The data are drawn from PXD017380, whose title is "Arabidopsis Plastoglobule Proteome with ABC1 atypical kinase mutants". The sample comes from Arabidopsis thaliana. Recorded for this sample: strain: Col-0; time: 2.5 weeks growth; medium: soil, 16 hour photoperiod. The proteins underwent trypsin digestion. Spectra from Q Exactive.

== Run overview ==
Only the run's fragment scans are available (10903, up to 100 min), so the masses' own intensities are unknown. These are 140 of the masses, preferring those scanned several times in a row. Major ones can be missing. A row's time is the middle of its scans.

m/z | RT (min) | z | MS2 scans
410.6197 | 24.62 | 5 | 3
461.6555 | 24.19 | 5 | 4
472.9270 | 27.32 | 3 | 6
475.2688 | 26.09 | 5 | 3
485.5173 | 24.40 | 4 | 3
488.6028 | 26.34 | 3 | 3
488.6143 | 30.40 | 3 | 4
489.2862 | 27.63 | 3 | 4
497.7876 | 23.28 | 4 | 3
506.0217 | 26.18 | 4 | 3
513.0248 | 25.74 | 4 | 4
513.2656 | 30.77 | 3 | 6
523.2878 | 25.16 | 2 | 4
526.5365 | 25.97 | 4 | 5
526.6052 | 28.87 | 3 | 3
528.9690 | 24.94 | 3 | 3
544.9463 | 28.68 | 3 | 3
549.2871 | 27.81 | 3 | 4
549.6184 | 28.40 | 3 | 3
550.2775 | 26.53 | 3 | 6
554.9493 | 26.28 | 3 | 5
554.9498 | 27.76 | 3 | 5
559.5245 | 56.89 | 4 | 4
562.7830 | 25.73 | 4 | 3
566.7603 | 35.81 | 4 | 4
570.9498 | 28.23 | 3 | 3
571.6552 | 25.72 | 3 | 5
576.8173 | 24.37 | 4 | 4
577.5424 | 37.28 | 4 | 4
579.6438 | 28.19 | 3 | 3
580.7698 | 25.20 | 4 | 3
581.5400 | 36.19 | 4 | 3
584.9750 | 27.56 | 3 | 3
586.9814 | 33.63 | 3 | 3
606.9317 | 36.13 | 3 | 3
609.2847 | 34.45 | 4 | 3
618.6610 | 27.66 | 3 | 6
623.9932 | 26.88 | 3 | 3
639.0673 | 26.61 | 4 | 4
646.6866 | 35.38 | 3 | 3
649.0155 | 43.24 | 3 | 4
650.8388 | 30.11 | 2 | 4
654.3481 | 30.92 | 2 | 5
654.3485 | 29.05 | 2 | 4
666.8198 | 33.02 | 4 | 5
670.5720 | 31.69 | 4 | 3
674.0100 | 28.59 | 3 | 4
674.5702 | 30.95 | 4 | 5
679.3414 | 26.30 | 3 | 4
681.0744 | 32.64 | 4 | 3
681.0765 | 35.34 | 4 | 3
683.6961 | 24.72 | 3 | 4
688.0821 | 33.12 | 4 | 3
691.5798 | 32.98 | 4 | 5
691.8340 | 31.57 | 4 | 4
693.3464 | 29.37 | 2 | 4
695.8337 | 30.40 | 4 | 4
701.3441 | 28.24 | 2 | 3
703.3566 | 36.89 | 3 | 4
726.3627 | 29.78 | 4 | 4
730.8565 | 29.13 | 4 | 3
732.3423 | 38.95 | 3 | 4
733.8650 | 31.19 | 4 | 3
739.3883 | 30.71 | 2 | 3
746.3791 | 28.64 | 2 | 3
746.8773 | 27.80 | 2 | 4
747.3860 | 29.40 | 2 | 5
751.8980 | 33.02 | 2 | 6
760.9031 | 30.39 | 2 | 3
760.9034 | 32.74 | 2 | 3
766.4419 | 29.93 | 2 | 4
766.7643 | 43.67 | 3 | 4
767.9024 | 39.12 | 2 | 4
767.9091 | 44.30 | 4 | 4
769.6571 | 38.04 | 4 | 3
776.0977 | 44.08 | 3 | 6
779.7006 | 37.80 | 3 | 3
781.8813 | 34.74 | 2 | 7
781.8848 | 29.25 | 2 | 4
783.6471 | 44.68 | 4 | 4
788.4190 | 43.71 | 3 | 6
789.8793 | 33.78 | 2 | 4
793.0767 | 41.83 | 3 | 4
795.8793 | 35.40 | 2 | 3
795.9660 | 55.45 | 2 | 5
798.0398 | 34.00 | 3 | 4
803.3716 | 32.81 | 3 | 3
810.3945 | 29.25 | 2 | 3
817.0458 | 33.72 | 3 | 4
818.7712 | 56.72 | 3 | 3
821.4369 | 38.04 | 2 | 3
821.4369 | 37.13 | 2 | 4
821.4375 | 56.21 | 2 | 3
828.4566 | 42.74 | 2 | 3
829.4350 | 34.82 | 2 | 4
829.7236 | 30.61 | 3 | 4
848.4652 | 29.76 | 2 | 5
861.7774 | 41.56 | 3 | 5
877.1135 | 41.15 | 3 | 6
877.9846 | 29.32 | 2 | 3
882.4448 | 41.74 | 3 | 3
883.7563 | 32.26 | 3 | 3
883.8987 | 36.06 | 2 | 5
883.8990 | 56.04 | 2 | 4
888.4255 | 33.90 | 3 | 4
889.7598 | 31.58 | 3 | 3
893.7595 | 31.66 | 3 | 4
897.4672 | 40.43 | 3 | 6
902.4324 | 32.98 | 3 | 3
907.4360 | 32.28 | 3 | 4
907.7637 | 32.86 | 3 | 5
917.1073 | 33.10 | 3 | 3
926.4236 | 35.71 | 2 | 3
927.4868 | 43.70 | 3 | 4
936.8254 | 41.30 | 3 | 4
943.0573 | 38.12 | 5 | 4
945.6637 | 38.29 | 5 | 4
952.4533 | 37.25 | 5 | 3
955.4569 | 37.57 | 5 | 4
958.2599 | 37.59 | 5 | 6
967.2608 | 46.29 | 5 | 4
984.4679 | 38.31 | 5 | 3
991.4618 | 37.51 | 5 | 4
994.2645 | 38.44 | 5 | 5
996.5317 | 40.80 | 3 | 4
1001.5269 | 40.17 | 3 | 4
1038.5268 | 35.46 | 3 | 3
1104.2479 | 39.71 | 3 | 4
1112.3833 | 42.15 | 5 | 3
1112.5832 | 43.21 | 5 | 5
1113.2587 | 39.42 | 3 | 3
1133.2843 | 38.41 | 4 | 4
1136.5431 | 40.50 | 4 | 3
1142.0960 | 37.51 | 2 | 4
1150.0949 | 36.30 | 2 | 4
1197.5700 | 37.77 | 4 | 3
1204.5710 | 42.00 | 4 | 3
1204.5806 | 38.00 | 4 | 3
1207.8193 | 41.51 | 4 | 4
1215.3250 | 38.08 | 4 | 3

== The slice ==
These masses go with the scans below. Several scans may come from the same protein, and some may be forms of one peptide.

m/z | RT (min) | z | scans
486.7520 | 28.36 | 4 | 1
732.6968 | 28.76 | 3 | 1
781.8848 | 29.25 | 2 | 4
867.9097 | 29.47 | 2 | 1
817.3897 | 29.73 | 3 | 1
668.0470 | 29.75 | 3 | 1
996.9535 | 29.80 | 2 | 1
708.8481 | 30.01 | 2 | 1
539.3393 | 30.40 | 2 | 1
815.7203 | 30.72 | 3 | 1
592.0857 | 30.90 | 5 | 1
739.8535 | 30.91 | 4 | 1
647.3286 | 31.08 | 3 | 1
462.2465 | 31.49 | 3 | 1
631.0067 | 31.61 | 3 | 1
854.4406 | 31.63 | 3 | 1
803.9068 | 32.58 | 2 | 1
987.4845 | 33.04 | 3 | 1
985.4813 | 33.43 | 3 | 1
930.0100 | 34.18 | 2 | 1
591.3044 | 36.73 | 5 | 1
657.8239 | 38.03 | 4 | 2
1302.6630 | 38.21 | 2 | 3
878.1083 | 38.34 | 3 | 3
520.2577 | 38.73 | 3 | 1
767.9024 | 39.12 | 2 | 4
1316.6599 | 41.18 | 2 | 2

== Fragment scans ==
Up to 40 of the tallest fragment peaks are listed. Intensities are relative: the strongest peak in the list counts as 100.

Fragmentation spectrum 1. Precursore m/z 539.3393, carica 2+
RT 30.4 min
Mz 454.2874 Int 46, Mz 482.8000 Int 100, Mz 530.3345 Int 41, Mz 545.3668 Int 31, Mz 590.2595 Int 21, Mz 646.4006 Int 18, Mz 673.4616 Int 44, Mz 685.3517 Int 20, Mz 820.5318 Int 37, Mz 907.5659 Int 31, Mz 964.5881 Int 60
Sequence: LGSFKLLTAK (99%)
Source protein: Mitochondrial dicarboxylate/tricarboxylate transporter DTC (DTC, Q9C5M0)
Fragment ions: 482.80 y9^2; 964.59 y9; 454.29 y8^2; 673.46 y6; 530.33 precursor-18^2; 820.53 y7; 907.57 y8; 545.37 y5; 646.40 b6

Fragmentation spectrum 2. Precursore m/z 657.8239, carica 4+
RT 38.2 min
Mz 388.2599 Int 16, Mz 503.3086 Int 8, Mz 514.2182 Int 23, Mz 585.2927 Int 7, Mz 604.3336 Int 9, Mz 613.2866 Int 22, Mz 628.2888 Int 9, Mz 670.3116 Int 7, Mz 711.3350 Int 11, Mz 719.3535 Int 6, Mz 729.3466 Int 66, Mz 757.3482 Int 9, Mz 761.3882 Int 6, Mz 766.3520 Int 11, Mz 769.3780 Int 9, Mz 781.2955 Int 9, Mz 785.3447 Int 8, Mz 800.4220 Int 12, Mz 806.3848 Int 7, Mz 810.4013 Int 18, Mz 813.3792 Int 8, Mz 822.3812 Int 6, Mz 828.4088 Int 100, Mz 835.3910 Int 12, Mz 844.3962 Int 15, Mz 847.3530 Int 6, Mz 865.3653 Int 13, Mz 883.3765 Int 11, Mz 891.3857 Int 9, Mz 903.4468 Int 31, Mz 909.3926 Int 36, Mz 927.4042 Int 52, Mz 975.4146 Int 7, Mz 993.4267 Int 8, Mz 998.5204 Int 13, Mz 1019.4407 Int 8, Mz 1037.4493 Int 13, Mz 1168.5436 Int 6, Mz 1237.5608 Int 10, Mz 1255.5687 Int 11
Sequence: no reliable match

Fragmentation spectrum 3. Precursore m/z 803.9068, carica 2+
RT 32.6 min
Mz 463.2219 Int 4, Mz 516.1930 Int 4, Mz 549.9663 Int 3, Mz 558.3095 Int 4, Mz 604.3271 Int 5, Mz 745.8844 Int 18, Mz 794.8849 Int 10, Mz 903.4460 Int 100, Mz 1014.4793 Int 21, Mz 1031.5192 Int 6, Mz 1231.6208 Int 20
Sequence: VFESLQPSDTDLGAK (90%)
Source protein: Oxygen-evolving enhancer protein 1-1, chloroplastic (PSBO1, P23321) (or a close relative)
Fragment ions: 903.45 y9; 1014.48 y10-17; 1231.62 y12; 1031.52 y10; 604.33 y6; 516.19 PSDTD internal; 463.22 b4

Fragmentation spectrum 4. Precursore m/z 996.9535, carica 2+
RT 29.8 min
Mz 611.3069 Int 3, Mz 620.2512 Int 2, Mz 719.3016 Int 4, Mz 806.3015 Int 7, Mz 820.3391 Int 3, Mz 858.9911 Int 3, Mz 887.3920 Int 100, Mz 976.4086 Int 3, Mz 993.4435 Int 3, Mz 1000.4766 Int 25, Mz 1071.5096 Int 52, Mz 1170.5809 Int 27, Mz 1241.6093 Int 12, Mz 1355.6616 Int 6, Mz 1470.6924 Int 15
Sequence: GGSTGYDNAVALPAGGRGDEE (90%)
Source protein: Oxygen-evolving enhancer protein 1-1, chloroplastic (PSBO1, P23321) (or a close relative)
Fragment ions: 887.39 y9; 1071.51 y11; 1170.58 y12; 1000.48 y10; 1470.69 y15; 1241.61 y13; 806.30 b9-17; 1355.66 y14; 719.30 y7; 976.41 b11-17; 993.44 b11

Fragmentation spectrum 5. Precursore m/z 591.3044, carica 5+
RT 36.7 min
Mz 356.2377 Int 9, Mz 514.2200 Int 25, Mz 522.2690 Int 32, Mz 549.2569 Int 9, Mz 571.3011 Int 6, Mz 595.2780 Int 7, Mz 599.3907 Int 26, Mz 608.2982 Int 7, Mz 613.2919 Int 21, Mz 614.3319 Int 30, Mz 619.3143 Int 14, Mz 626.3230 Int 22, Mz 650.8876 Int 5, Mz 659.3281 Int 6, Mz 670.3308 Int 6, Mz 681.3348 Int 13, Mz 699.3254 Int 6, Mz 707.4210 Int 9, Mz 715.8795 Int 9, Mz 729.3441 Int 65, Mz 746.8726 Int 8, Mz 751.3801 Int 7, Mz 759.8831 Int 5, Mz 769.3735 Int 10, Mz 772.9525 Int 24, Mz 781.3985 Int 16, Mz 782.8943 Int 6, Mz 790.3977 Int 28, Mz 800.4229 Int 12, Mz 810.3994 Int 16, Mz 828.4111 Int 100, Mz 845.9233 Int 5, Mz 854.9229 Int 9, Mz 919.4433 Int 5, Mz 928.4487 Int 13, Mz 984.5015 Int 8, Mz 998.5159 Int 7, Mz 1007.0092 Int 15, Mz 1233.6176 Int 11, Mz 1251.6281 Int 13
Sequence: SKPETGEVIGVFESLQPSDTDLGAKVPK and an aluminium ion in place of three protons (+23.958 Da), position not fixed by the fragments (40%); other (60%)
Source protein: Oxygen-evolving enhancer protein 1-1, chloroplastic (PSBO1, P23321) (or a close relative), if the peptide is right
Fragment ions: 828.41 b8; 729.34 b7; 790.40 y15^2; 599.39 y6; 514.22 PETGE internal; 626.32 y12^2; 781.40 y15-18^2; 810.40 b8-18; 619.31 y17^3; 928.45 y17^2; 1251.63 y12; 681.33 y13-18^2; 800.42 a8; 1233.62 y12-18; 854.92 y16^2; 746.87 y14^2; 998.52 b10; 919.44 y17-18^2; 845.92 y16-18^2

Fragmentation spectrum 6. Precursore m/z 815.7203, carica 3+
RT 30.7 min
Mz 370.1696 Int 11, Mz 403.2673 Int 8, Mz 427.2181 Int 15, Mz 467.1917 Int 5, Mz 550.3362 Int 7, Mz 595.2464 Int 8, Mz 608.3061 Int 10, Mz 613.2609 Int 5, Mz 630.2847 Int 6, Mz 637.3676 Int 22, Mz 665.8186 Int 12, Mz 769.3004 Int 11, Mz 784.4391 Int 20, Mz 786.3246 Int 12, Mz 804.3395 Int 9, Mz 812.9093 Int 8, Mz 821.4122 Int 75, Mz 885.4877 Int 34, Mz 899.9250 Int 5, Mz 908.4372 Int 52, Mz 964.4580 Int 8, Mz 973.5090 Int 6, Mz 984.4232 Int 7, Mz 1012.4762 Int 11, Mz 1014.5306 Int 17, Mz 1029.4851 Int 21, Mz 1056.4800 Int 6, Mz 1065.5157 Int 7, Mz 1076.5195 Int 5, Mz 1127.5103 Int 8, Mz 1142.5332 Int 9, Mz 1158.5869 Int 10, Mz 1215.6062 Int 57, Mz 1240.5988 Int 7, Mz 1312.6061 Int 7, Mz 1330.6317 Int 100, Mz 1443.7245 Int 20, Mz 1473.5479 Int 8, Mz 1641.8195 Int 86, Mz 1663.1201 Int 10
Sequence: GTGTANQC[Propionamide]PTIDGGSETFSFKAGK (90%)
Source protein: Oxygen-evolving enhancer protein 1-2, chloroplastic (PSBO2, Q9S841)
Fragment ions: 1330.63 y13; 1641.82 y16; 821.41 y16^2; 1215.61 y12; 908.44 y17^2; 885.49 y8; 637.37 y6; 1029.49 y19^2; 784.44 y7; 1443.72 y14; 1014.53 y9; 427.22 PTID internal; 786.32 b8-18; 665.82 y13^2; 370.17 b5-18; 608.31 y12^2; 1158.59 y11; 804.34 b8; 403.27 y4; 550.34 y5; 984.42 b10-18; 630.28 b7; 899.93 y17-17^2; 613.26 b7-17

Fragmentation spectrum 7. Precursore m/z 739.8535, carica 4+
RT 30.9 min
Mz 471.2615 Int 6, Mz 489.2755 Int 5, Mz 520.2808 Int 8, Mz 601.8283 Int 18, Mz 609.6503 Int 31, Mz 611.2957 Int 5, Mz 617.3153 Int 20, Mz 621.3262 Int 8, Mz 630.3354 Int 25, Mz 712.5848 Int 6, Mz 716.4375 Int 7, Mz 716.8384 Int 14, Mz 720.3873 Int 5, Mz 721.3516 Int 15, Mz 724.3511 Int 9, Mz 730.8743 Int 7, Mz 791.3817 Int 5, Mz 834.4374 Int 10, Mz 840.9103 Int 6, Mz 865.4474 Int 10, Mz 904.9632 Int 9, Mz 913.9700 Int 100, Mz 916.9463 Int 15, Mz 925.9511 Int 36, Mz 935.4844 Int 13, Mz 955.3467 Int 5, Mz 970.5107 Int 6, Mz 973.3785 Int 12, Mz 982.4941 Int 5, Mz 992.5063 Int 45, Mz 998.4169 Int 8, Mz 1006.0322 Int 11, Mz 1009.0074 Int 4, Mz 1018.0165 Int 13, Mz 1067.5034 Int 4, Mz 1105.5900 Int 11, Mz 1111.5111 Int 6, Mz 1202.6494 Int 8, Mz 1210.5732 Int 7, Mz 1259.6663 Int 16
Sequence: GGSTGYDNAVALPAGGRGDEEELVKENVK and an aluminium ion in place of three protons (+23.958 Da), position not fixed by the fragments (40%); other (60%)
Source protein: Oxygen-evolving enhancer protein 1-1, chloroplastic (PSBO1, P23321), if the peptide is right
Fragment ions: 913.97 y17^2; 609.65 y17^3; 1006.03 y19^2; 865.45 y16^2; 904.96 y17-18^2; 716.44 y6; 970.51 y18^2; 471.26 y4-18; 489.28 y4

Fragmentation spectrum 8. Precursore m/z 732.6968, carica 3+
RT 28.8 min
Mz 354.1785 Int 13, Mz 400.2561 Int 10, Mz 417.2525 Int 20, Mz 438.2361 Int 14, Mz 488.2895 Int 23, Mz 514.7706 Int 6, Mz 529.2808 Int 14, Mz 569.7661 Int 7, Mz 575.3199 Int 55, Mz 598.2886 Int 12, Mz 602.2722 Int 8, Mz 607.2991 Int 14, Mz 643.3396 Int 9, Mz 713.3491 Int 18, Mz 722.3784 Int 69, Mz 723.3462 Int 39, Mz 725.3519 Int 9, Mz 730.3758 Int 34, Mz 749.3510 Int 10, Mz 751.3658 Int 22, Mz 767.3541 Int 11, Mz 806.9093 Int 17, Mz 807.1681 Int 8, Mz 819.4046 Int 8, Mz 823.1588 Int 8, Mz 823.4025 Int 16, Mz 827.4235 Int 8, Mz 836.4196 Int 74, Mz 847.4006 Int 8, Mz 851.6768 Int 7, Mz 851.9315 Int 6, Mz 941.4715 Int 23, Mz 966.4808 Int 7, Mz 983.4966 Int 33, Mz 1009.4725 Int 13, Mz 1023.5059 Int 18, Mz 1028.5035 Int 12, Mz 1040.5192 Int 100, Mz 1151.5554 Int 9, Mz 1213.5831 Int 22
Sequence: TGKLENSPGGSQGFNFSAGAAAK (99%)
Source protein: NAD(P)-binding domain-containing protein (C24_LOCUS6187, A0A5S9WTS3)
Fragment ions: 1040.52 y11; 836.42 y9; 722.38 y8; 575.32 y7; 730.38 b7; 983.50 y10; 941.47 b10; 488.29 y6; 1213.58 b13; 417.25 y5; 1023.51 y11-17; 713.35 b7-17; 607.30 b13^2; 1028.50 b11; 598.29 b13-18^2; 400.26 b4; 1151.56 y12-17; 643.34 b6; 725.35 y16-17^2; 827.42 b8; 819.40 y9-17; 966.48 y10-17

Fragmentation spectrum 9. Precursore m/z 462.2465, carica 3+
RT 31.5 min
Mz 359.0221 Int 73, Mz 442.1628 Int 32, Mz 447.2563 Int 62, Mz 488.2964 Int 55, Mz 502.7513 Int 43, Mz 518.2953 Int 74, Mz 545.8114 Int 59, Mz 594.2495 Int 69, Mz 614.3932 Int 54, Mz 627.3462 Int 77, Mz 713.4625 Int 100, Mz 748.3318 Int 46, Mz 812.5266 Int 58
Sequence: MYDYVVKELPK (99%)
Source protein: S-formylglutathione hydrolase (SFGH, Q8LAS8)
Fragment ions: 713.46 y6; 627.35 y10^2; 545.81 y9^2; 812.53 y7; 488.30 y8^2; 614.39 y5; 442.16 YDY internal

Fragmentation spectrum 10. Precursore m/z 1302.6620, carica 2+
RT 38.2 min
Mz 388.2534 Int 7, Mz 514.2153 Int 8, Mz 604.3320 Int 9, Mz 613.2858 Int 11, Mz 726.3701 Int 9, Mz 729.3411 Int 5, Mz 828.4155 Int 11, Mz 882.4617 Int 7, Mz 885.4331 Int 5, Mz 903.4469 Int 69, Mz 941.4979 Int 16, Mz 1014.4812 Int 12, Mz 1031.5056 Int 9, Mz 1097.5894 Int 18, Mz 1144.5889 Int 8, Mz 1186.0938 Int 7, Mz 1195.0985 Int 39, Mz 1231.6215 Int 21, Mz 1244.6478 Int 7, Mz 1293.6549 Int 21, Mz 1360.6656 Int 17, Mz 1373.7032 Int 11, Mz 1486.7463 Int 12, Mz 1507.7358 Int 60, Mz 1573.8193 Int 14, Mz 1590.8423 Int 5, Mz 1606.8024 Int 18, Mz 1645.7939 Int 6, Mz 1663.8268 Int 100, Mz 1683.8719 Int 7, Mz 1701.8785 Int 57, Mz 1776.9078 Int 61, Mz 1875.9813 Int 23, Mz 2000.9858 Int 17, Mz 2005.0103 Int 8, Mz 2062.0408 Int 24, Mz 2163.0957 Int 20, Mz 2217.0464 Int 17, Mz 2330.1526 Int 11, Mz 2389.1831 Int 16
Relative to scan 3, this peptide measures about 997.51 Da heavier. Shared peaks include that scan's y6, y9, y10 and y12.
Sequence: SKPETGEVIGVFESLQPSDTDLGAK (99%)
Source protein: Oxygen-evolving enhancer protein 1-1, chloroplastic (PSBO1, P23321) (or a close relative)
Fragment ions: 1663.83 y16; 903.45 y9; 1776.91 y17; 1507.74 y14; 1701.88 b16; 1195.10 y23^2; 2062.04 y20; 1875.98 y18; 1293.65 precursor-18^2; 1231.62 y12; 2163.10 y21; 1097.59 b11; 1606.80 y15; 1360.67 y13; 2000.99 b19; 941.50 b9; 2389.18 y23; 1573.82 b15; 1014.48 y10-17; 613.29 PETGEV internal; 828.42 b8; 1373.70 b13; 2330.15 b22; 1031.51 y10; 604.33 y6; 514.22 PETGE internal; 1144.59 y11; 2005.01 y19; 1244.65 b12; 388.25 y4; 1186.09 y23-18^2; 1683.87 b16-18; 729.34 b7; 885.43 y9-18

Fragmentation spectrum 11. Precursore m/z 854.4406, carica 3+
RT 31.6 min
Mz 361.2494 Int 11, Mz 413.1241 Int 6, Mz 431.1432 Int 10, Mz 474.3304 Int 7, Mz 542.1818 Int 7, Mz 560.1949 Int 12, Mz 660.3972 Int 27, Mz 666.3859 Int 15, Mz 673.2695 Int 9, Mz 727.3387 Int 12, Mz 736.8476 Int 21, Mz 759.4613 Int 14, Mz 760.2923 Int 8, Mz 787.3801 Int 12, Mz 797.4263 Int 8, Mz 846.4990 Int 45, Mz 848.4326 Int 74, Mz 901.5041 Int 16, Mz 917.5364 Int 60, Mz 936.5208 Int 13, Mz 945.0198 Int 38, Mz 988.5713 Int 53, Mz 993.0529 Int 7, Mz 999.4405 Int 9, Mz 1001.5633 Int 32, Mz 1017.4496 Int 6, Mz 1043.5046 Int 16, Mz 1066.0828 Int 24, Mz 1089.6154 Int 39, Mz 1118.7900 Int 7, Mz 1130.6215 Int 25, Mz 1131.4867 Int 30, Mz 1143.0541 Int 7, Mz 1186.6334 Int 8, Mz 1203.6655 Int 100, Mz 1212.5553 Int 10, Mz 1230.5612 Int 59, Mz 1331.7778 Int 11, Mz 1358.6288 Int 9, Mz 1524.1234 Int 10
Sequence: GDEEELSKENVKNTAASVGEITLK (99%)
Source protein: Oxygen-evolving enhancer protein 1-2, chloroplastic (PSBO2, Q9S841)
Fragment ions: 1203.67 y12; 848.43 precursor-18^3; 917.54 y9; 1230.56 b11; 988.57 y10; 846.50 y8; 1089.62 y11; 945.02 y18^2; 1001.56 y19^2; 1131.49 b10; 660.40 y6; 1130.62 y21^2; 1066.08 y20^2; 736.85 b13^2; 901.50 y17^2; 666.39 y13^2; 759.46 y7; 936.52 y18-17^2; 560.19 b5; 787.38 b14^2; 1331.78 y13; 361.25 y3; 431.14 b4; 1212.56 b11-18; 1358.63 b12; 673.27 b6; 999.44 b9-18; 760.29 b7; 1186.63 y12-17; 542.18 b5-18; 993.05 y19-17^2; 1143.05 b22-17^2; 474.33 y4; 413.12 b4-18; 1017.45 b9

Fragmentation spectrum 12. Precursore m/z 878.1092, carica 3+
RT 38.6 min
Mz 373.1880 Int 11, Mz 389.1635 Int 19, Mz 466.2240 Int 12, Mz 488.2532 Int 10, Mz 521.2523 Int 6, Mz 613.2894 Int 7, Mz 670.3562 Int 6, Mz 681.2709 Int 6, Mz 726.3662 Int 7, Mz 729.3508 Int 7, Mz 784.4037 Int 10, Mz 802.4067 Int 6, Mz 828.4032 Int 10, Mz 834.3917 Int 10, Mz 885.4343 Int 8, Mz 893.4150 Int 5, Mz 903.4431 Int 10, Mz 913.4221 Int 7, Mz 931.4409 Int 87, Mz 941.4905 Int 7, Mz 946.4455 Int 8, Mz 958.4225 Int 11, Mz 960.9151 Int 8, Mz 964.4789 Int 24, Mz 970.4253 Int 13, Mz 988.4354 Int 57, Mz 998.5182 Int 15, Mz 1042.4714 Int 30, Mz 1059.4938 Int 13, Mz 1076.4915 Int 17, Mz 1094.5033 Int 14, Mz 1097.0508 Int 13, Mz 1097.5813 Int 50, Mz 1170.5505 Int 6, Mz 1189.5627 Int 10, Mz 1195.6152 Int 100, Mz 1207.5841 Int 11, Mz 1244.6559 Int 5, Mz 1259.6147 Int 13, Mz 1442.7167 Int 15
Sequence: SKPETGEVIGVFESLQPS[Formyl]DTDLGAK (30%); SKPETGEVIGVFESLQPSDT[Formyl]DLGAK (10%); other (60%)
The peaks do not settle the modification site.
Source protein: Oxygen-evolving enhancer protein 1-1, chloroplastic (PSBO1, P23321) (or a close relative), if the peptide is right
Fragment ions, taking the likeliest candidate: 931.44 y9; 1097.58 b11; 1042.47 y10-17; 1442.72 b14-18; 998.52 b10; 1059.49 y10; 1259.61 y12; 466.22 y9^2; 834.39 y8; 828.40 b8; 729.35 b7; 913.42 y9-18; 941.49 b9; 1170.55 b22-18^2; 521.25 y10-18^2; 1244.66 b12

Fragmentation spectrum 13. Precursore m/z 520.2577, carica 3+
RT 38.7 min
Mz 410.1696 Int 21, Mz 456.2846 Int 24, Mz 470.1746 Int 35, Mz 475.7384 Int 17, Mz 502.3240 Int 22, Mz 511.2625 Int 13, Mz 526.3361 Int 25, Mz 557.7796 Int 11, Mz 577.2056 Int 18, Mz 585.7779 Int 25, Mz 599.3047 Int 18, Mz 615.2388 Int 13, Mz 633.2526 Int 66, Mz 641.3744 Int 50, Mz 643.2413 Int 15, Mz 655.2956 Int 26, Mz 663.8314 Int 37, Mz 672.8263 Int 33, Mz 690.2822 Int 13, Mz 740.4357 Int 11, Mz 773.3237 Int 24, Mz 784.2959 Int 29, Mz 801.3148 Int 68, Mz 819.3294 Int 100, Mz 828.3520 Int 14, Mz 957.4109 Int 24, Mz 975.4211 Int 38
Sequence: DVKIQGVWYGQLE plus an aluminium ion in place of three protons (+23.958 Da), site not determined (45%); DVKIQGVWYGQIE plus an aluminium ion in place of three protons (+23.958 Da), site not determined (45%)
The sequence fits with Ile and with Leu.
Source protein: Oxygen-evolving enhancer protein 1-1, chloroplastic (PSBO1, P23321) (or a close relative)
Fragment ions, taking the likeliest candidate: 819.33 y6; 801.31 y6-18; 633.25 y5; 641.37 b6; 975.42 y8; 663.83 y11-18^2; 672.83 y11^2; 957.41 y8-18; 456.28 b4; 615.24 y5-18; 740.44 b7

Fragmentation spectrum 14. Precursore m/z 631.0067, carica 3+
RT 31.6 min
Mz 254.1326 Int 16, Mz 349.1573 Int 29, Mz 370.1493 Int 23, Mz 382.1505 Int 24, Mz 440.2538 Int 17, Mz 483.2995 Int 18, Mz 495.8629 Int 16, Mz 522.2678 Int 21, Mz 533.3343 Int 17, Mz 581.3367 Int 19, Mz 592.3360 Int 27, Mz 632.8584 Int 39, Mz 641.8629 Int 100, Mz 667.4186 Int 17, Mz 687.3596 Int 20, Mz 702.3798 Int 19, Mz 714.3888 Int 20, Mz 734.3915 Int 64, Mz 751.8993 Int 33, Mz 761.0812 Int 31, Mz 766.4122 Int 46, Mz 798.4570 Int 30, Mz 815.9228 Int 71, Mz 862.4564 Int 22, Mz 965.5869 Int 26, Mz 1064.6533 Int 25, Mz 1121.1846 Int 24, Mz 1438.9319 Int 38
Sequence: VPKDVKIQGVW[Dioxidation]YGQLE (20%); VPKDVKIQGVW[Dioxidation]YGQIE (20%); other (60%)
The sequence fits with Ile and with Leu.
Source protein: Oxygen-evolving enhancer protein 1-1, chloroplastic (PSBO1, P23321) (or a close relative), if the peptide is right
Fragment ions, taking the likeliest candidate: 641.86 b11^2; 815.92 b14^2; 632.86 b11-18^2; 751.90 b13^2; 965.59 b9; 1064.65 b10; 714.39 b12-18^2; 483.30 b9^2; 440.25 b4; 667.42 b6

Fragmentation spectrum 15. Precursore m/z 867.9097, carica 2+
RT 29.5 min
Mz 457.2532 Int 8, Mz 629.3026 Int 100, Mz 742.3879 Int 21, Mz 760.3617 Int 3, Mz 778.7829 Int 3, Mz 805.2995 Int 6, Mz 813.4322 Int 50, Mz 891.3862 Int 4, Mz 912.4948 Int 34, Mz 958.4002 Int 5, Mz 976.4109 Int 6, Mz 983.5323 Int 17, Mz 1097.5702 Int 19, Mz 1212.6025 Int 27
Against scan 4, this peptide measures about 258.09 Da lighter. Moved by the same mass: that scan's y9 to 629.30 (y7 here), y10 to 742.39 (y8 here), y11 to 813.43 (y9 here), y12 to 912.49 (y10 here), y13 to 983.53 (y11 here).
Sequence: GGSTGYDNAVALPAGGRGD (90%)
Source protein: Oxygen-evolving enhancer protein 1-1, chloroplastic (PSBO1, P23321) (or a close relative)
Fragment ions: 629.30 y7; 813.43 y9; 912.49 y10; 1212.60 y13; 742.39 y8; 1097.57 y12; 983.53 y11; 976.41 b11-17

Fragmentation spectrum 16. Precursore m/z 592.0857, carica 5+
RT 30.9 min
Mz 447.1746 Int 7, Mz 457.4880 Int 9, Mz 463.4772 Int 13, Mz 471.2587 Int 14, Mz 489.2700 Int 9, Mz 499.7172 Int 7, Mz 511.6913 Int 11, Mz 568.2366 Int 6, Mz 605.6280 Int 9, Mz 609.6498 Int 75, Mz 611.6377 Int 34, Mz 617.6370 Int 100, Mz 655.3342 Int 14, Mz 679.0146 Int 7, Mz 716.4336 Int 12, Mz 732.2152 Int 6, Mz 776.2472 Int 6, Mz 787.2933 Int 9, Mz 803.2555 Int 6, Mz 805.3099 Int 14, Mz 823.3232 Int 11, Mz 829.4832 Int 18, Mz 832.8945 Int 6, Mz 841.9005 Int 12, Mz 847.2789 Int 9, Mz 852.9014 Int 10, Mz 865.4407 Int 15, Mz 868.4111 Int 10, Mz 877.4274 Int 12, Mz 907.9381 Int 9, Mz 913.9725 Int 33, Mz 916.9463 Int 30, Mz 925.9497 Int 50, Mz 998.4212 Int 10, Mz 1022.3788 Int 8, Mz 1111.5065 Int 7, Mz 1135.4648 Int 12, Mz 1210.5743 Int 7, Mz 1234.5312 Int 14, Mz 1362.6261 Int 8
Sequence: GGSTGYDNAVALPAGGRGDEEELVKENVK, carrying an aluminium ion in place of three protons (+23.958 Da) at an undetermined site (40%); other (60%)
Source protein: Oxygen-evolving enhancer protein 1-1, chloroplastic (PSBO1, P23321), if the peptide is right
Fragment ions: 617.64 y17^3; 925.95 y17^2; 916.95 y17-18^2; 655.33 y18^3; 805.31 b9-18; 471.26 y4-18; 841.90 y15^2; 716.43 y6; 877.43 y16^2; 823.32 b9; 868.41 y16-18^2; 489.27 y4; 679.01 y19^3; 832.89 y15-18^2

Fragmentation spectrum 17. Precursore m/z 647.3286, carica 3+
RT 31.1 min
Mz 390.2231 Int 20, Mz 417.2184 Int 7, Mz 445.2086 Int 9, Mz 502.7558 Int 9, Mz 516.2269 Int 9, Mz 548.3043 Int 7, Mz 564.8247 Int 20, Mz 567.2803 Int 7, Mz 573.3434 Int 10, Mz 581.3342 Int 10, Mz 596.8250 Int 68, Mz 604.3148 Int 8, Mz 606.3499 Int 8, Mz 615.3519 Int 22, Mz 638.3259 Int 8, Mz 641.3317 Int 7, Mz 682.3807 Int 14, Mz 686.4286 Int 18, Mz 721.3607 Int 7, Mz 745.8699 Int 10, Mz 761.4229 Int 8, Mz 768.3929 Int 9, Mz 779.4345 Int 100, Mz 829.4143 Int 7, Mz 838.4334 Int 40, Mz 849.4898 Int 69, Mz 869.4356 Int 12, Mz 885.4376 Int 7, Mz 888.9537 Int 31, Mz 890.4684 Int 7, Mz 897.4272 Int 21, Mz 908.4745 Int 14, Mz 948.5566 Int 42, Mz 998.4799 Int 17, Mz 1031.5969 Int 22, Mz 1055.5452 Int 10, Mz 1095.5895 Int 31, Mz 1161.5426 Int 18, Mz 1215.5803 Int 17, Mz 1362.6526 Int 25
Sequence: YTGKKFC[Carbamidomethyl]FEPTSFTVK (99%)
Source protein: Oxygen-evolving enhancer protein 1-2, chloroplastic (PSBO2, Q9S841)
Fragment ions: 779.43 y7; 838.43 y14^2; 888.95 y15^2; 1362.65 y11; 897.43 b15^2; 390.22 y7^2; 1161.54 b9; 1215.58 y10; 682.38 y6; 908.47 y8; 581.33 y5; 745.87 y12^2; 1055.55 y9; 761.42 y7-18; 641.33 precursor-18^3; 829.41 y14-18^2; 885.44 b7; 890.47 y8-18

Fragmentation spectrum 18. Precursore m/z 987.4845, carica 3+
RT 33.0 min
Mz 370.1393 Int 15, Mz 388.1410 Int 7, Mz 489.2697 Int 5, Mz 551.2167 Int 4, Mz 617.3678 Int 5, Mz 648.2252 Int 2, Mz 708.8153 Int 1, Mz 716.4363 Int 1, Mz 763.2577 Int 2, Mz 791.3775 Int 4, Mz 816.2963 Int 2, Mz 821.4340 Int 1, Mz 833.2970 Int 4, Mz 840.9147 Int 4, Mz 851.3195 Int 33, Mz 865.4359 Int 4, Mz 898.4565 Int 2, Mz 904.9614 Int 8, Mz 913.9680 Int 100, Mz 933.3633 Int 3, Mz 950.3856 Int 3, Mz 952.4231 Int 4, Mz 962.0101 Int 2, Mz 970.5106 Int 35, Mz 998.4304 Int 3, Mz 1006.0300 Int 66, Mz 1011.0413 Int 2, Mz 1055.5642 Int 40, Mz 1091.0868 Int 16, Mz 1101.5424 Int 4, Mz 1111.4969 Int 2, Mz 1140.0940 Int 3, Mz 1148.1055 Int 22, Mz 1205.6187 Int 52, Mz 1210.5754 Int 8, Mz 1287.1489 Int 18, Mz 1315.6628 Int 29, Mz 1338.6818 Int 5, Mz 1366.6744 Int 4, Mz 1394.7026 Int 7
Sequence: GGS[Formyl]TGYDNAVALPAGGRGDEEELVKENVK (20%); [Formyl]-GGSTGYDNAVALPAGGRGDEEELVKENVK (10%); GGST[Formyl]GYDNAVALPAGGRGDEEELVKENVK (10%); other (60%)
The peaks do not settle the modification site.
Source protein: Oxygen-evolving enhancer protein 1-1, chloroplastic (PSBO1, P23321), if the peptide is right
Fragment ions, taking the likeliest candidate: 913.97 y17^2; 1006.03 y19^2; 1205.62 y23^2; 1055.56 y20^2; 970.51 y18^2; 851.32 b9; 1315.66 y25^2; 1148.11 y22^2; 1287.15 y24^2; 1091.09 y21^2; 370.14 b5-18; 904.96 y17-18^2; 617.37 y5; 489.27 y4; 865.44 y16^2; 551.22 b6; 933.36 b10-17; 950.39 b10; 763.26 b8-17; 648.23 b7-18; 716.44 y6

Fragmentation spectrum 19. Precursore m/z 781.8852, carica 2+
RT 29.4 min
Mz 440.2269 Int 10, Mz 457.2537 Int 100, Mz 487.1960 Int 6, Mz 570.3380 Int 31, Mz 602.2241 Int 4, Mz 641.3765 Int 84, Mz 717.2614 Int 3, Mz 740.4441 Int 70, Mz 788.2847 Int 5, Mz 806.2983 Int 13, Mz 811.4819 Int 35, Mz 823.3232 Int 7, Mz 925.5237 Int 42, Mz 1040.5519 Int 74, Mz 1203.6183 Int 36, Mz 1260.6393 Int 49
Against scan 15, the neutral mass is about 172.05 Da lighter. Shifted by that mass: that scan's y7 to 457.25 (y5 here), y8 to 570.34 (y6 here), y9 to 641.38 (y7 here), y10 to 740.44 (y8 here), y11 to 811.48 (y9 here).
Sequence: GGSTGYDNAVALPAGGR (99%)
Source protein: Oxygen-evolving enhancer protein 1-1, chloroplastic (PSBO1, P23321) (or a close relative)
Fragment ions: 457.25 y5; 641.38 y7; 1040.55 y11; 740.44 y8; 1260.64 y13; 925.52 y10; 1203.62 y12; 811.48 y9; 570.34 y6; 806.30 b9-17; 440.23 y5-17; 823.32 b9

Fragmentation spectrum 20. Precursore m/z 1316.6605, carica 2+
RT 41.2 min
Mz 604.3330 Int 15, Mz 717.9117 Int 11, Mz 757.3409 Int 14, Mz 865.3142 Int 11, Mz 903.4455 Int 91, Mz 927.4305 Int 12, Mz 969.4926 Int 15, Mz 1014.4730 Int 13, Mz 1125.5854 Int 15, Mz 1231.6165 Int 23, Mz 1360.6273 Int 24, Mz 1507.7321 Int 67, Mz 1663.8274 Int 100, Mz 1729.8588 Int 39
Sequence: S[Formyl]KPETGEVIGVFESLQPSDTDLGAK (20%); [Formyl]-SKPETGEVIGVFESLQPSDTDLGAK (10%); SKPET[Formyl]GEVIGVFESLQPSDTDLGAK (5%); other (65%)
The peaks do not settle the modification site.
Source protein: Oxygen-evolving enhancer protein 1-1, chloroplastic (PSBO1, P23321) (or a close relative), if the peptide is right
Fragment ions, taking the likeliest candidate: 1663.83 y16; 903.45 y9; 1507.73 y14; 1729.86 b16; 1231.62 y12; 1125.59 b11; 969.49 b9; 604.33 y6; 757.34 b7; 1014.47 y10-17

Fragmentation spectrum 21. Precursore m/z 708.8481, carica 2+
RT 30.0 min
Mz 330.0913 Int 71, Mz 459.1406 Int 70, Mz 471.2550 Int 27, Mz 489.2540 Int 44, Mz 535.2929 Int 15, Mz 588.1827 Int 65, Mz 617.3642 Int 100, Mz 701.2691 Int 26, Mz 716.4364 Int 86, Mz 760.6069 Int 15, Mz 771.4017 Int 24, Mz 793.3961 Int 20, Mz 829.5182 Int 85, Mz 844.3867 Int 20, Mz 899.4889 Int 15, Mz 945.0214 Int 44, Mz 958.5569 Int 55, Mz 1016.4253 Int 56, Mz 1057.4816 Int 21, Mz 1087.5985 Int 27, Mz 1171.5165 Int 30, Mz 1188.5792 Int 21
Sequence: [Formyl]-GDEEELVKENVK (90%)
Source protein: Oxygen-evolving enhancer protein 1-1, chloroplastic (PSBO1, P23321)
Fragment ions: 617.36 y5; 716.44 y6; 829.52 y7; 330.09 b3; 459.14 b4; 588.18 b5; 958.56 y8; 1171.52 b10; 1087.60 y9; 471.26 y4-18; 701.27 b6; 1057.48 b9; 535.29 y9-18^2

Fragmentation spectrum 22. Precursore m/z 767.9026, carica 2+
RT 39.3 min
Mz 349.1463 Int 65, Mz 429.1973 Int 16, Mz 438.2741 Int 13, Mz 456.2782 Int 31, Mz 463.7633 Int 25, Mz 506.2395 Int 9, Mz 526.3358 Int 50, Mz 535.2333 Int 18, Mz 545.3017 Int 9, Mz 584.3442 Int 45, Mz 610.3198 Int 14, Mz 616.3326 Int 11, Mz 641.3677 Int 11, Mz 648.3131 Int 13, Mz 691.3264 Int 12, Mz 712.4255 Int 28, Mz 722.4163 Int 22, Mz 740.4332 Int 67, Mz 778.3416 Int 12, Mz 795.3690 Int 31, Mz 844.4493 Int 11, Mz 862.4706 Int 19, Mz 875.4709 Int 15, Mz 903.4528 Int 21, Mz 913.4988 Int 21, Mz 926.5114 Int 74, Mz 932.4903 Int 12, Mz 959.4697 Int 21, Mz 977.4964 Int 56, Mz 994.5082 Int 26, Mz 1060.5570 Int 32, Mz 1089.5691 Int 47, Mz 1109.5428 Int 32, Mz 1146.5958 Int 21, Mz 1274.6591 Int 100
Sequence: DVKIQGVWYGQLE (50%); DVKIQGVWYGQIE (50%)
The sequence fits with Ile and with Leu.
Source protein: Oxygen-evolving enhancer protein 1-1, chloroplastic (PSBO1, P23321) (or a close relative)
Fragment ions, taking the likeliest candidate: 1274.66 b11; 926.51 b8; 740.43 b7; 1089.57 b9; 584.34 b5; 456.28 b4; 795.37 y6; 463.76 b8^2; 722.42 b7-18; 1146.60 b10; 535.23 WYGQ internal; 429.20 y4-17; 438.27 b4-18; 778.34 y6-17; 641.37 b6; 506.24 GVWY internal

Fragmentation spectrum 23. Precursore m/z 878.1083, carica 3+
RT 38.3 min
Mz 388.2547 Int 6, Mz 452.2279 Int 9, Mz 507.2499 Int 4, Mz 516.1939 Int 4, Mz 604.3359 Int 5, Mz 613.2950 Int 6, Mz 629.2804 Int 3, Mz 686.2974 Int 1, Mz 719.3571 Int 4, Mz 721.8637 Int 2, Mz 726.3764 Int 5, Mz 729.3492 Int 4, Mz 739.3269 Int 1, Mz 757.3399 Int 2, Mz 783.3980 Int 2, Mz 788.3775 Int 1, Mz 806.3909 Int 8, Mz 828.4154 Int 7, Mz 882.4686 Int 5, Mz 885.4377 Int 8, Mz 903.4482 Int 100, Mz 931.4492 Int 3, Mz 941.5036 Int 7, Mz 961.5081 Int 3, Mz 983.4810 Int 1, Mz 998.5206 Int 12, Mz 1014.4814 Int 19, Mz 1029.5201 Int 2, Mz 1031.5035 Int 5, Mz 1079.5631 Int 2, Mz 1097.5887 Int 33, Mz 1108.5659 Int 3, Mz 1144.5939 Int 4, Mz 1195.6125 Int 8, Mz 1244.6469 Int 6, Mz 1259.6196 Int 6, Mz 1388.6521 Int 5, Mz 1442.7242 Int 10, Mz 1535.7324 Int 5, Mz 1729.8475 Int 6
Relative to scan 10, the neutral mass is about 27.99 Da heavier. Recurring here: scan 10's b9, b11, b12, y4, y6, y9, y10 and y11. Moved by the same mass: scan 10's b16 to 1729.85, y12 to 1259.62, y13 to 1388.65, y14 to 1535.73.
Sequence: SKPETGEVIGVFES[Formyl]LQPSDTDLGAK (90%)
Source protein: Oxygen-evolving enhancer protein 1-1, chloroplastic (PSBO1, P23321) (or a close relative)
Fragment ions: 903.45 y9; 1097.59 b11; 1014.48 y10-17; 998.52 b10; 452.23 y9^2; 806.39 y8; 885.44 y9-18; 941.50 b9; 828.42 b8; 1259.62 y12; 1244.65 b12; 1729.85 b16; 388.25 y4; 1031.50 y10; 1388.65 y13; 1535.73 y14; 604.34 y6; 516.19 PSDTD internal; 719.36 y7; 729.35 b7; 507.25 y10-18^2; 1144.59 y11; 629.28 PSDTDL internal; 1079.56 b11-18; 788.38 y8-18

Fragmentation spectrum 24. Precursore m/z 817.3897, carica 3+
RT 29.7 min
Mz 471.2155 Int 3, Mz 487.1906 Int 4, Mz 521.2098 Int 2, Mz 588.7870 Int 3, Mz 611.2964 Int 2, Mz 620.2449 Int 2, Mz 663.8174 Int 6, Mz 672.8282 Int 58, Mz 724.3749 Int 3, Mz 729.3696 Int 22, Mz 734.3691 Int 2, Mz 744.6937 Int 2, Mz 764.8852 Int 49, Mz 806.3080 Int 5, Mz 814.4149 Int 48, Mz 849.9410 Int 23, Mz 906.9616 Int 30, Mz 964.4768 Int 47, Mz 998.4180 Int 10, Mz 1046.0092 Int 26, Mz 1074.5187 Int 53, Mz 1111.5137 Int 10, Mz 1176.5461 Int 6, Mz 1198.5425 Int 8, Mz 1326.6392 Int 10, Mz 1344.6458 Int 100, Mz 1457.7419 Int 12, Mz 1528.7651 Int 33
Relative to scan 4, the neutral mass is about 457.25 Da heavier. Moved by the same mass: scan 4's y7 to 1176.55 (y11 here), y9 to 1344.65 (y13 here), y10 to 1457.74 (y14 here), y11 to 1528.77 (y15 here).
Sequence: GGSTGYDNAVALPAGGRGDEEELSK (90%)
Source protein: Oxygen-evolving enhancer protein 1-2, chloroplastic (PSBO2, Q9S841)
Fragment ions: 1344.65 y13; 672.83 y13^2; 1074.52 y21^2; 764.89 y15^2; 814.41 y16^2; 964.48 y19^2; 1528.77 y15; 906.96 y18^2; 1046.01 y20^2; 849.94 y17^2; 729.37 y14^2; 1457.74 y14; 1326.64 y13-18; 1176.55 y11; 663.82 y13-18^2; 806.31 b9-17; 588.79 y11^2; 734.37 y6

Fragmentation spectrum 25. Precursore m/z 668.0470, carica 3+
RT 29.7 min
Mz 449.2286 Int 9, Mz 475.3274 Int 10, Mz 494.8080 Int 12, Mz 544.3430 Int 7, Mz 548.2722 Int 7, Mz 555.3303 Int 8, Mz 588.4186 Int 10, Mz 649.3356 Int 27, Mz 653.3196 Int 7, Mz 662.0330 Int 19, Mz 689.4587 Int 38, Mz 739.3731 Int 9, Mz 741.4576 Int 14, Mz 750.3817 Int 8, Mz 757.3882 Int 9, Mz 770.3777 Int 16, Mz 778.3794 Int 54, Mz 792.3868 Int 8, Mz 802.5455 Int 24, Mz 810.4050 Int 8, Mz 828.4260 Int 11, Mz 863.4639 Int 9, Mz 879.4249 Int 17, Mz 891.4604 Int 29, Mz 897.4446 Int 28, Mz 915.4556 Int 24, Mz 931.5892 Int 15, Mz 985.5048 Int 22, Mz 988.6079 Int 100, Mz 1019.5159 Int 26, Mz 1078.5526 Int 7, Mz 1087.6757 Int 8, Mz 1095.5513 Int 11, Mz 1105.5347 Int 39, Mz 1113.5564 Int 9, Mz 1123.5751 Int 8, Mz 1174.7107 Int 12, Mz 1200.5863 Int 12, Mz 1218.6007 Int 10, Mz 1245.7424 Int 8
Sequence: ENVKNTAASVGEITLKVTK (99%)
Source protein: Oxygen-evolving enhancer protein 1-1, chloroplastic (PSBO1, P23321)
Fragment ions: 988.61 y9; 689.46 y6; 897.44 b9-18; 802.55 y7; 915.46 b9; 931.59 y8; 1174.71 y11; 494.81 y9^2; 1200.59 b12; 828.43 b8; 588.42 y5; 475.33 y4; 449.23 b9-18^2; 739.37 b7-18; 757.39 b7; 810.41 b8-18; 1245.74 y12; 1087.68 y10; 544.34 y10^2
Probable co-eluting peptide: RLTYDEIQSKTYMEVK (3+), giving 649.34 b5; 770.38 y6; 778.38 b6; 891.46 b7; 985.50 y8; 1019.52 b8

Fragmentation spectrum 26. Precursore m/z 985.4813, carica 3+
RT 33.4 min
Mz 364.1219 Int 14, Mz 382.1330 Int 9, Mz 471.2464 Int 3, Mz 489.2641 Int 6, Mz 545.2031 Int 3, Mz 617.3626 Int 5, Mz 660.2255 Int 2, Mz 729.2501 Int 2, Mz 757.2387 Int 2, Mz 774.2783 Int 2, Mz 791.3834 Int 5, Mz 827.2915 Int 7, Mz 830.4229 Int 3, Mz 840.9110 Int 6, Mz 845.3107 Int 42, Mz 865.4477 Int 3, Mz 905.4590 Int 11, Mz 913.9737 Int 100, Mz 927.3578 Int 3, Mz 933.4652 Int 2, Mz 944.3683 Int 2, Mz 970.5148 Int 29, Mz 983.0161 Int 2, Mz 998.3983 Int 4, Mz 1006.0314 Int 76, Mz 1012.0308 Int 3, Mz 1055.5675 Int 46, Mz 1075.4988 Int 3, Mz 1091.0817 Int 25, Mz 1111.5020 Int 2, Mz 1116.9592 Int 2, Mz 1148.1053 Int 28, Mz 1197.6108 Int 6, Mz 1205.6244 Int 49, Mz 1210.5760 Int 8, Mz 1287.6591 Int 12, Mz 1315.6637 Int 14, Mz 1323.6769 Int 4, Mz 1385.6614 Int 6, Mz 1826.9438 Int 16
Sequence: unassigned

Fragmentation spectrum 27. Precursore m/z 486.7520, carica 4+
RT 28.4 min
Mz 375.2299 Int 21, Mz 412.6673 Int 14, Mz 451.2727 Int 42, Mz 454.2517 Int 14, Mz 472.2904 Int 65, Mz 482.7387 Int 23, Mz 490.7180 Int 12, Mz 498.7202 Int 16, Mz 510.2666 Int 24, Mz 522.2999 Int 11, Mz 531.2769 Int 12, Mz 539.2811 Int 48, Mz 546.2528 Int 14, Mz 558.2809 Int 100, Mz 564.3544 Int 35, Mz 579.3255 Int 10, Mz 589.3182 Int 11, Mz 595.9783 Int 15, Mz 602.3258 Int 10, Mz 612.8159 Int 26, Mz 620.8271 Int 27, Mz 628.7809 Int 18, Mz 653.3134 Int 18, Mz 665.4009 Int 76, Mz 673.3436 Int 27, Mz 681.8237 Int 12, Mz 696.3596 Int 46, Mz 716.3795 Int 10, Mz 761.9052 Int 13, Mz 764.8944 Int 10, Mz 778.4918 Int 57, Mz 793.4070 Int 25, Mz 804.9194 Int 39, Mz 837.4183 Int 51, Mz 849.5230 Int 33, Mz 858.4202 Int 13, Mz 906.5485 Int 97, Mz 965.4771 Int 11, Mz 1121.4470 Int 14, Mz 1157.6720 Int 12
Sequence: ASISGHSM[Oxidation]GGHGALTIYLR (99%)
Source protein: S-formylglutathione hydrolase (SFGH, Q8LAS8)
Fragment ions: 558.28 y16^3; 906.55 y8; 665.40 y5; 778.49 y6; 696.36 y13^2; 451.27 y3; 564.35 y4; 849.52 y7; 793.41 y15^2; 510.27 y14^3; 595.98 y17^3; 1157.67 y11; 681.82 b15-18^2; 522.30 y9^2; 764.89 y14^2; 579.33 y11^2

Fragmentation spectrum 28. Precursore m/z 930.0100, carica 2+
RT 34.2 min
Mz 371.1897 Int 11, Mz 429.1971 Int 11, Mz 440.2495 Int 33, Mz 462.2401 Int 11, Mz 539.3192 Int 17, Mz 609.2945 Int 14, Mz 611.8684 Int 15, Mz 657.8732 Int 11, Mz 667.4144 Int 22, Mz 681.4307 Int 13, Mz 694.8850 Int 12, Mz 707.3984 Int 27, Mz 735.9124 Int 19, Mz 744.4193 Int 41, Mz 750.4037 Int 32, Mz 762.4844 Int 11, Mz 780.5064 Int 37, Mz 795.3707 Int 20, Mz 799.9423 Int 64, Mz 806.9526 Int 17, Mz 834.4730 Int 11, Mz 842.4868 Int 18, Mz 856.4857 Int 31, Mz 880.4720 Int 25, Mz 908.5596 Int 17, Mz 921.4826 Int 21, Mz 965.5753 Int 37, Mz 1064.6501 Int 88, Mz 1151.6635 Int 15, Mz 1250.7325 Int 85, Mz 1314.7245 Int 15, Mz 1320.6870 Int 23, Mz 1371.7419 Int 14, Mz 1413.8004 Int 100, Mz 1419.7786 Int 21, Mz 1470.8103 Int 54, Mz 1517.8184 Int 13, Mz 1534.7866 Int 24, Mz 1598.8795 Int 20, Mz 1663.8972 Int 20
Sequence: VPKDVKIQGVWYGQLE (50%); VPKDVKIQGVWYGQIE (50%)
The sequence fits with Ile and with Leu.
Source protein: Oxygen-evolving enhancer protein 1-1, chloroplastic (PSBO1, P23321) (or a close relative)
Fragment ions, taking the likeliest candidate: 1413.80 b12; 1064.65 b10; 1250.73 b11; 799.94 b14^2; 1470.81 b13; 780.51 b7; 965.58 b9; 440.25 b4; 856.49 b15^2; 707.40 b12^2; 880.47 y15^2; 1534.79 y13; 1320.69 y11; 667.41 b6; 921.48 precursor-17^2; 1419.78 y12; 1598.88 b14; 795.37 y6; 735.91 b13^2; 908.56 b8; 539.32 b5; 609.29 y5; 681.43 PKDVKI internal; 762.48 b7-18; 371.19 y3-18; 462.24 YGQL internal; 429.20 y4-17

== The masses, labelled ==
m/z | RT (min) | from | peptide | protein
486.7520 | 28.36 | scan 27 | ASISGHSM[Oxidation]GGHGALTIYLR | SFGH
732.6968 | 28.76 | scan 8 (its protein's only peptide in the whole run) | TGKLENSPGGSQGFNFSAGAAAK | NAD(P)-binding domain-containing protein (A0A5S9WTS3) (rests on one peptide)
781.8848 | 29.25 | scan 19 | GGSTGYDNAVALPAGGR | PSBO1 (or a close relative)
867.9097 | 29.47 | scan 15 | GGSTGYDNAVALPAGGRGD | PSBO1 (or a close relative)
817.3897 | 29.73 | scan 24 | GGSTGYDNAVALPAGGRGDEEELSK | PSBO2
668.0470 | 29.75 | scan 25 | ENVKNTAASVGEITLKVTK | PSBO1
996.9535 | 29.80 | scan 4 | GGSTGYDNAVALPAGGRGDEE | PSBO1 (or a close relative)
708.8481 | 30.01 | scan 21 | [Formyl]-GDEEELVKENVK | PSBO1
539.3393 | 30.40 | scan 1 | LGSFKLLTAK | DTC
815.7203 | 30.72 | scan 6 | GTGTANQC[Propionamide]PTIDGGSETFSFKAGK | PSBO2
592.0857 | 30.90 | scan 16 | GGSTGYDNAVALPAGGRGDEEELVKENVK, carrying an aluminium ion in place of three protons (+23.958 Da) at an undetermined site (only a guess) | PSBO1, if the peptide is right
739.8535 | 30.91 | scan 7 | GGSTGYDNAVALPAGGRGDEEELVKENVK and an aluminium ion in place of three protons (+23.958 Da), position not fixed by the fragments (only a guess) | PSBO1, if the peptide is right
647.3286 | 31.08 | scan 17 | YTGKKFC[Carbamidomethyl]FEPTSFTVK | PSBO2
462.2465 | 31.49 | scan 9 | MYDYVVKELPK | SFGH
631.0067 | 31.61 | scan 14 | VPKDVKIQGVW[Dioxidation]YGQLE (only a guess) | PSBO1 (or a close relative), if the peptide is right
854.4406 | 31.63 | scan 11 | GDEEELSKENVKNTAASVGEITLK | PSBO2
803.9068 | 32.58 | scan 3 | VFESLQPSDTDLGAK | PSBO1 (or a close relative)
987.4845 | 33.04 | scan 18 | GGS[Formyl]TGYDNAVALPAGGRGDEEELVKENVK (only a guess) | PSBO1, if the peptide is right
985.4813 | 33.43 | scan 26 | unknown | -
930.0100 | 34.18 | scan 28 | VPKDVKIQGVWYGQLE (I or L uncertain) | PSBO1 (or a close relative)
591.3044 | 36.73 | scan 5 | SKPETGEVIGVFESLQPSDTDLGAKVPK + an aluminium ion in place of three protons (+23.958 Da) (site open) (only a guess) | PSBO1 (or a close relative), if the peptide is right
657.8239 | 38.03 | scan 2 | unknown | -
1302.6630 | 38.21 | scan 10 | SKPETGEVIGVFESLQPSDTDLGAK | PSBO1 (or a close relative)
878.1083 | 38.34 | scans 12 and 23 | SKPETGEVIGVFES[Formyl]LQPSDTDLGAK | PSBO1 (or a close relative)
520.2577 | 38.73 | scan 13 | DVKIQGVWYGQLE and an aluminium ion in place of three protons (+23.958 Da), position not fixed by the fragments (I or L uncertain) | PSBO1 (or a close relative)
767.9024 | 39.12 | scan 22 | DVKIQGVWYGQLE (I or L uncertain) | PSBO1 (or a close relative)
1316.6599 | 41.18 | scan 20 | S[Formyl]KPETGEVIGVFESLQPSDTDLGAK (only a guess) | PSBO1 (or a close relative), if the peptide is right

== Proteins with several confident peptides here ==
- Scans 3, 4, 10, 13, 15, 19, 21, 22, 23, 25 and 28: 9 peptides of Oxygen-evolving enhancer protein 1-1, chloroplastic (PSBO1, P23321). These scans cover residues 248-332 of its 332 residues. 7 of the peptides could also come from a close relative. Scans 5, 7, 12, 14, 16, 18 and 20 may belong here too.
- Scans 6, 11, 17 and 24: 4 peptides of Oxygen-evolving enhancer protein 1-2, chloroplastic (PSBO2, Q9S841). These scans cover residues 106-145 and 247-287 of its 331 residues.
- Scans 9 and 27: 2 peptides of S-formylglutathione hydrolase (SFGH, Q8LAS8). These scans cover residues 122-132 and 146-164 of its 284 residues.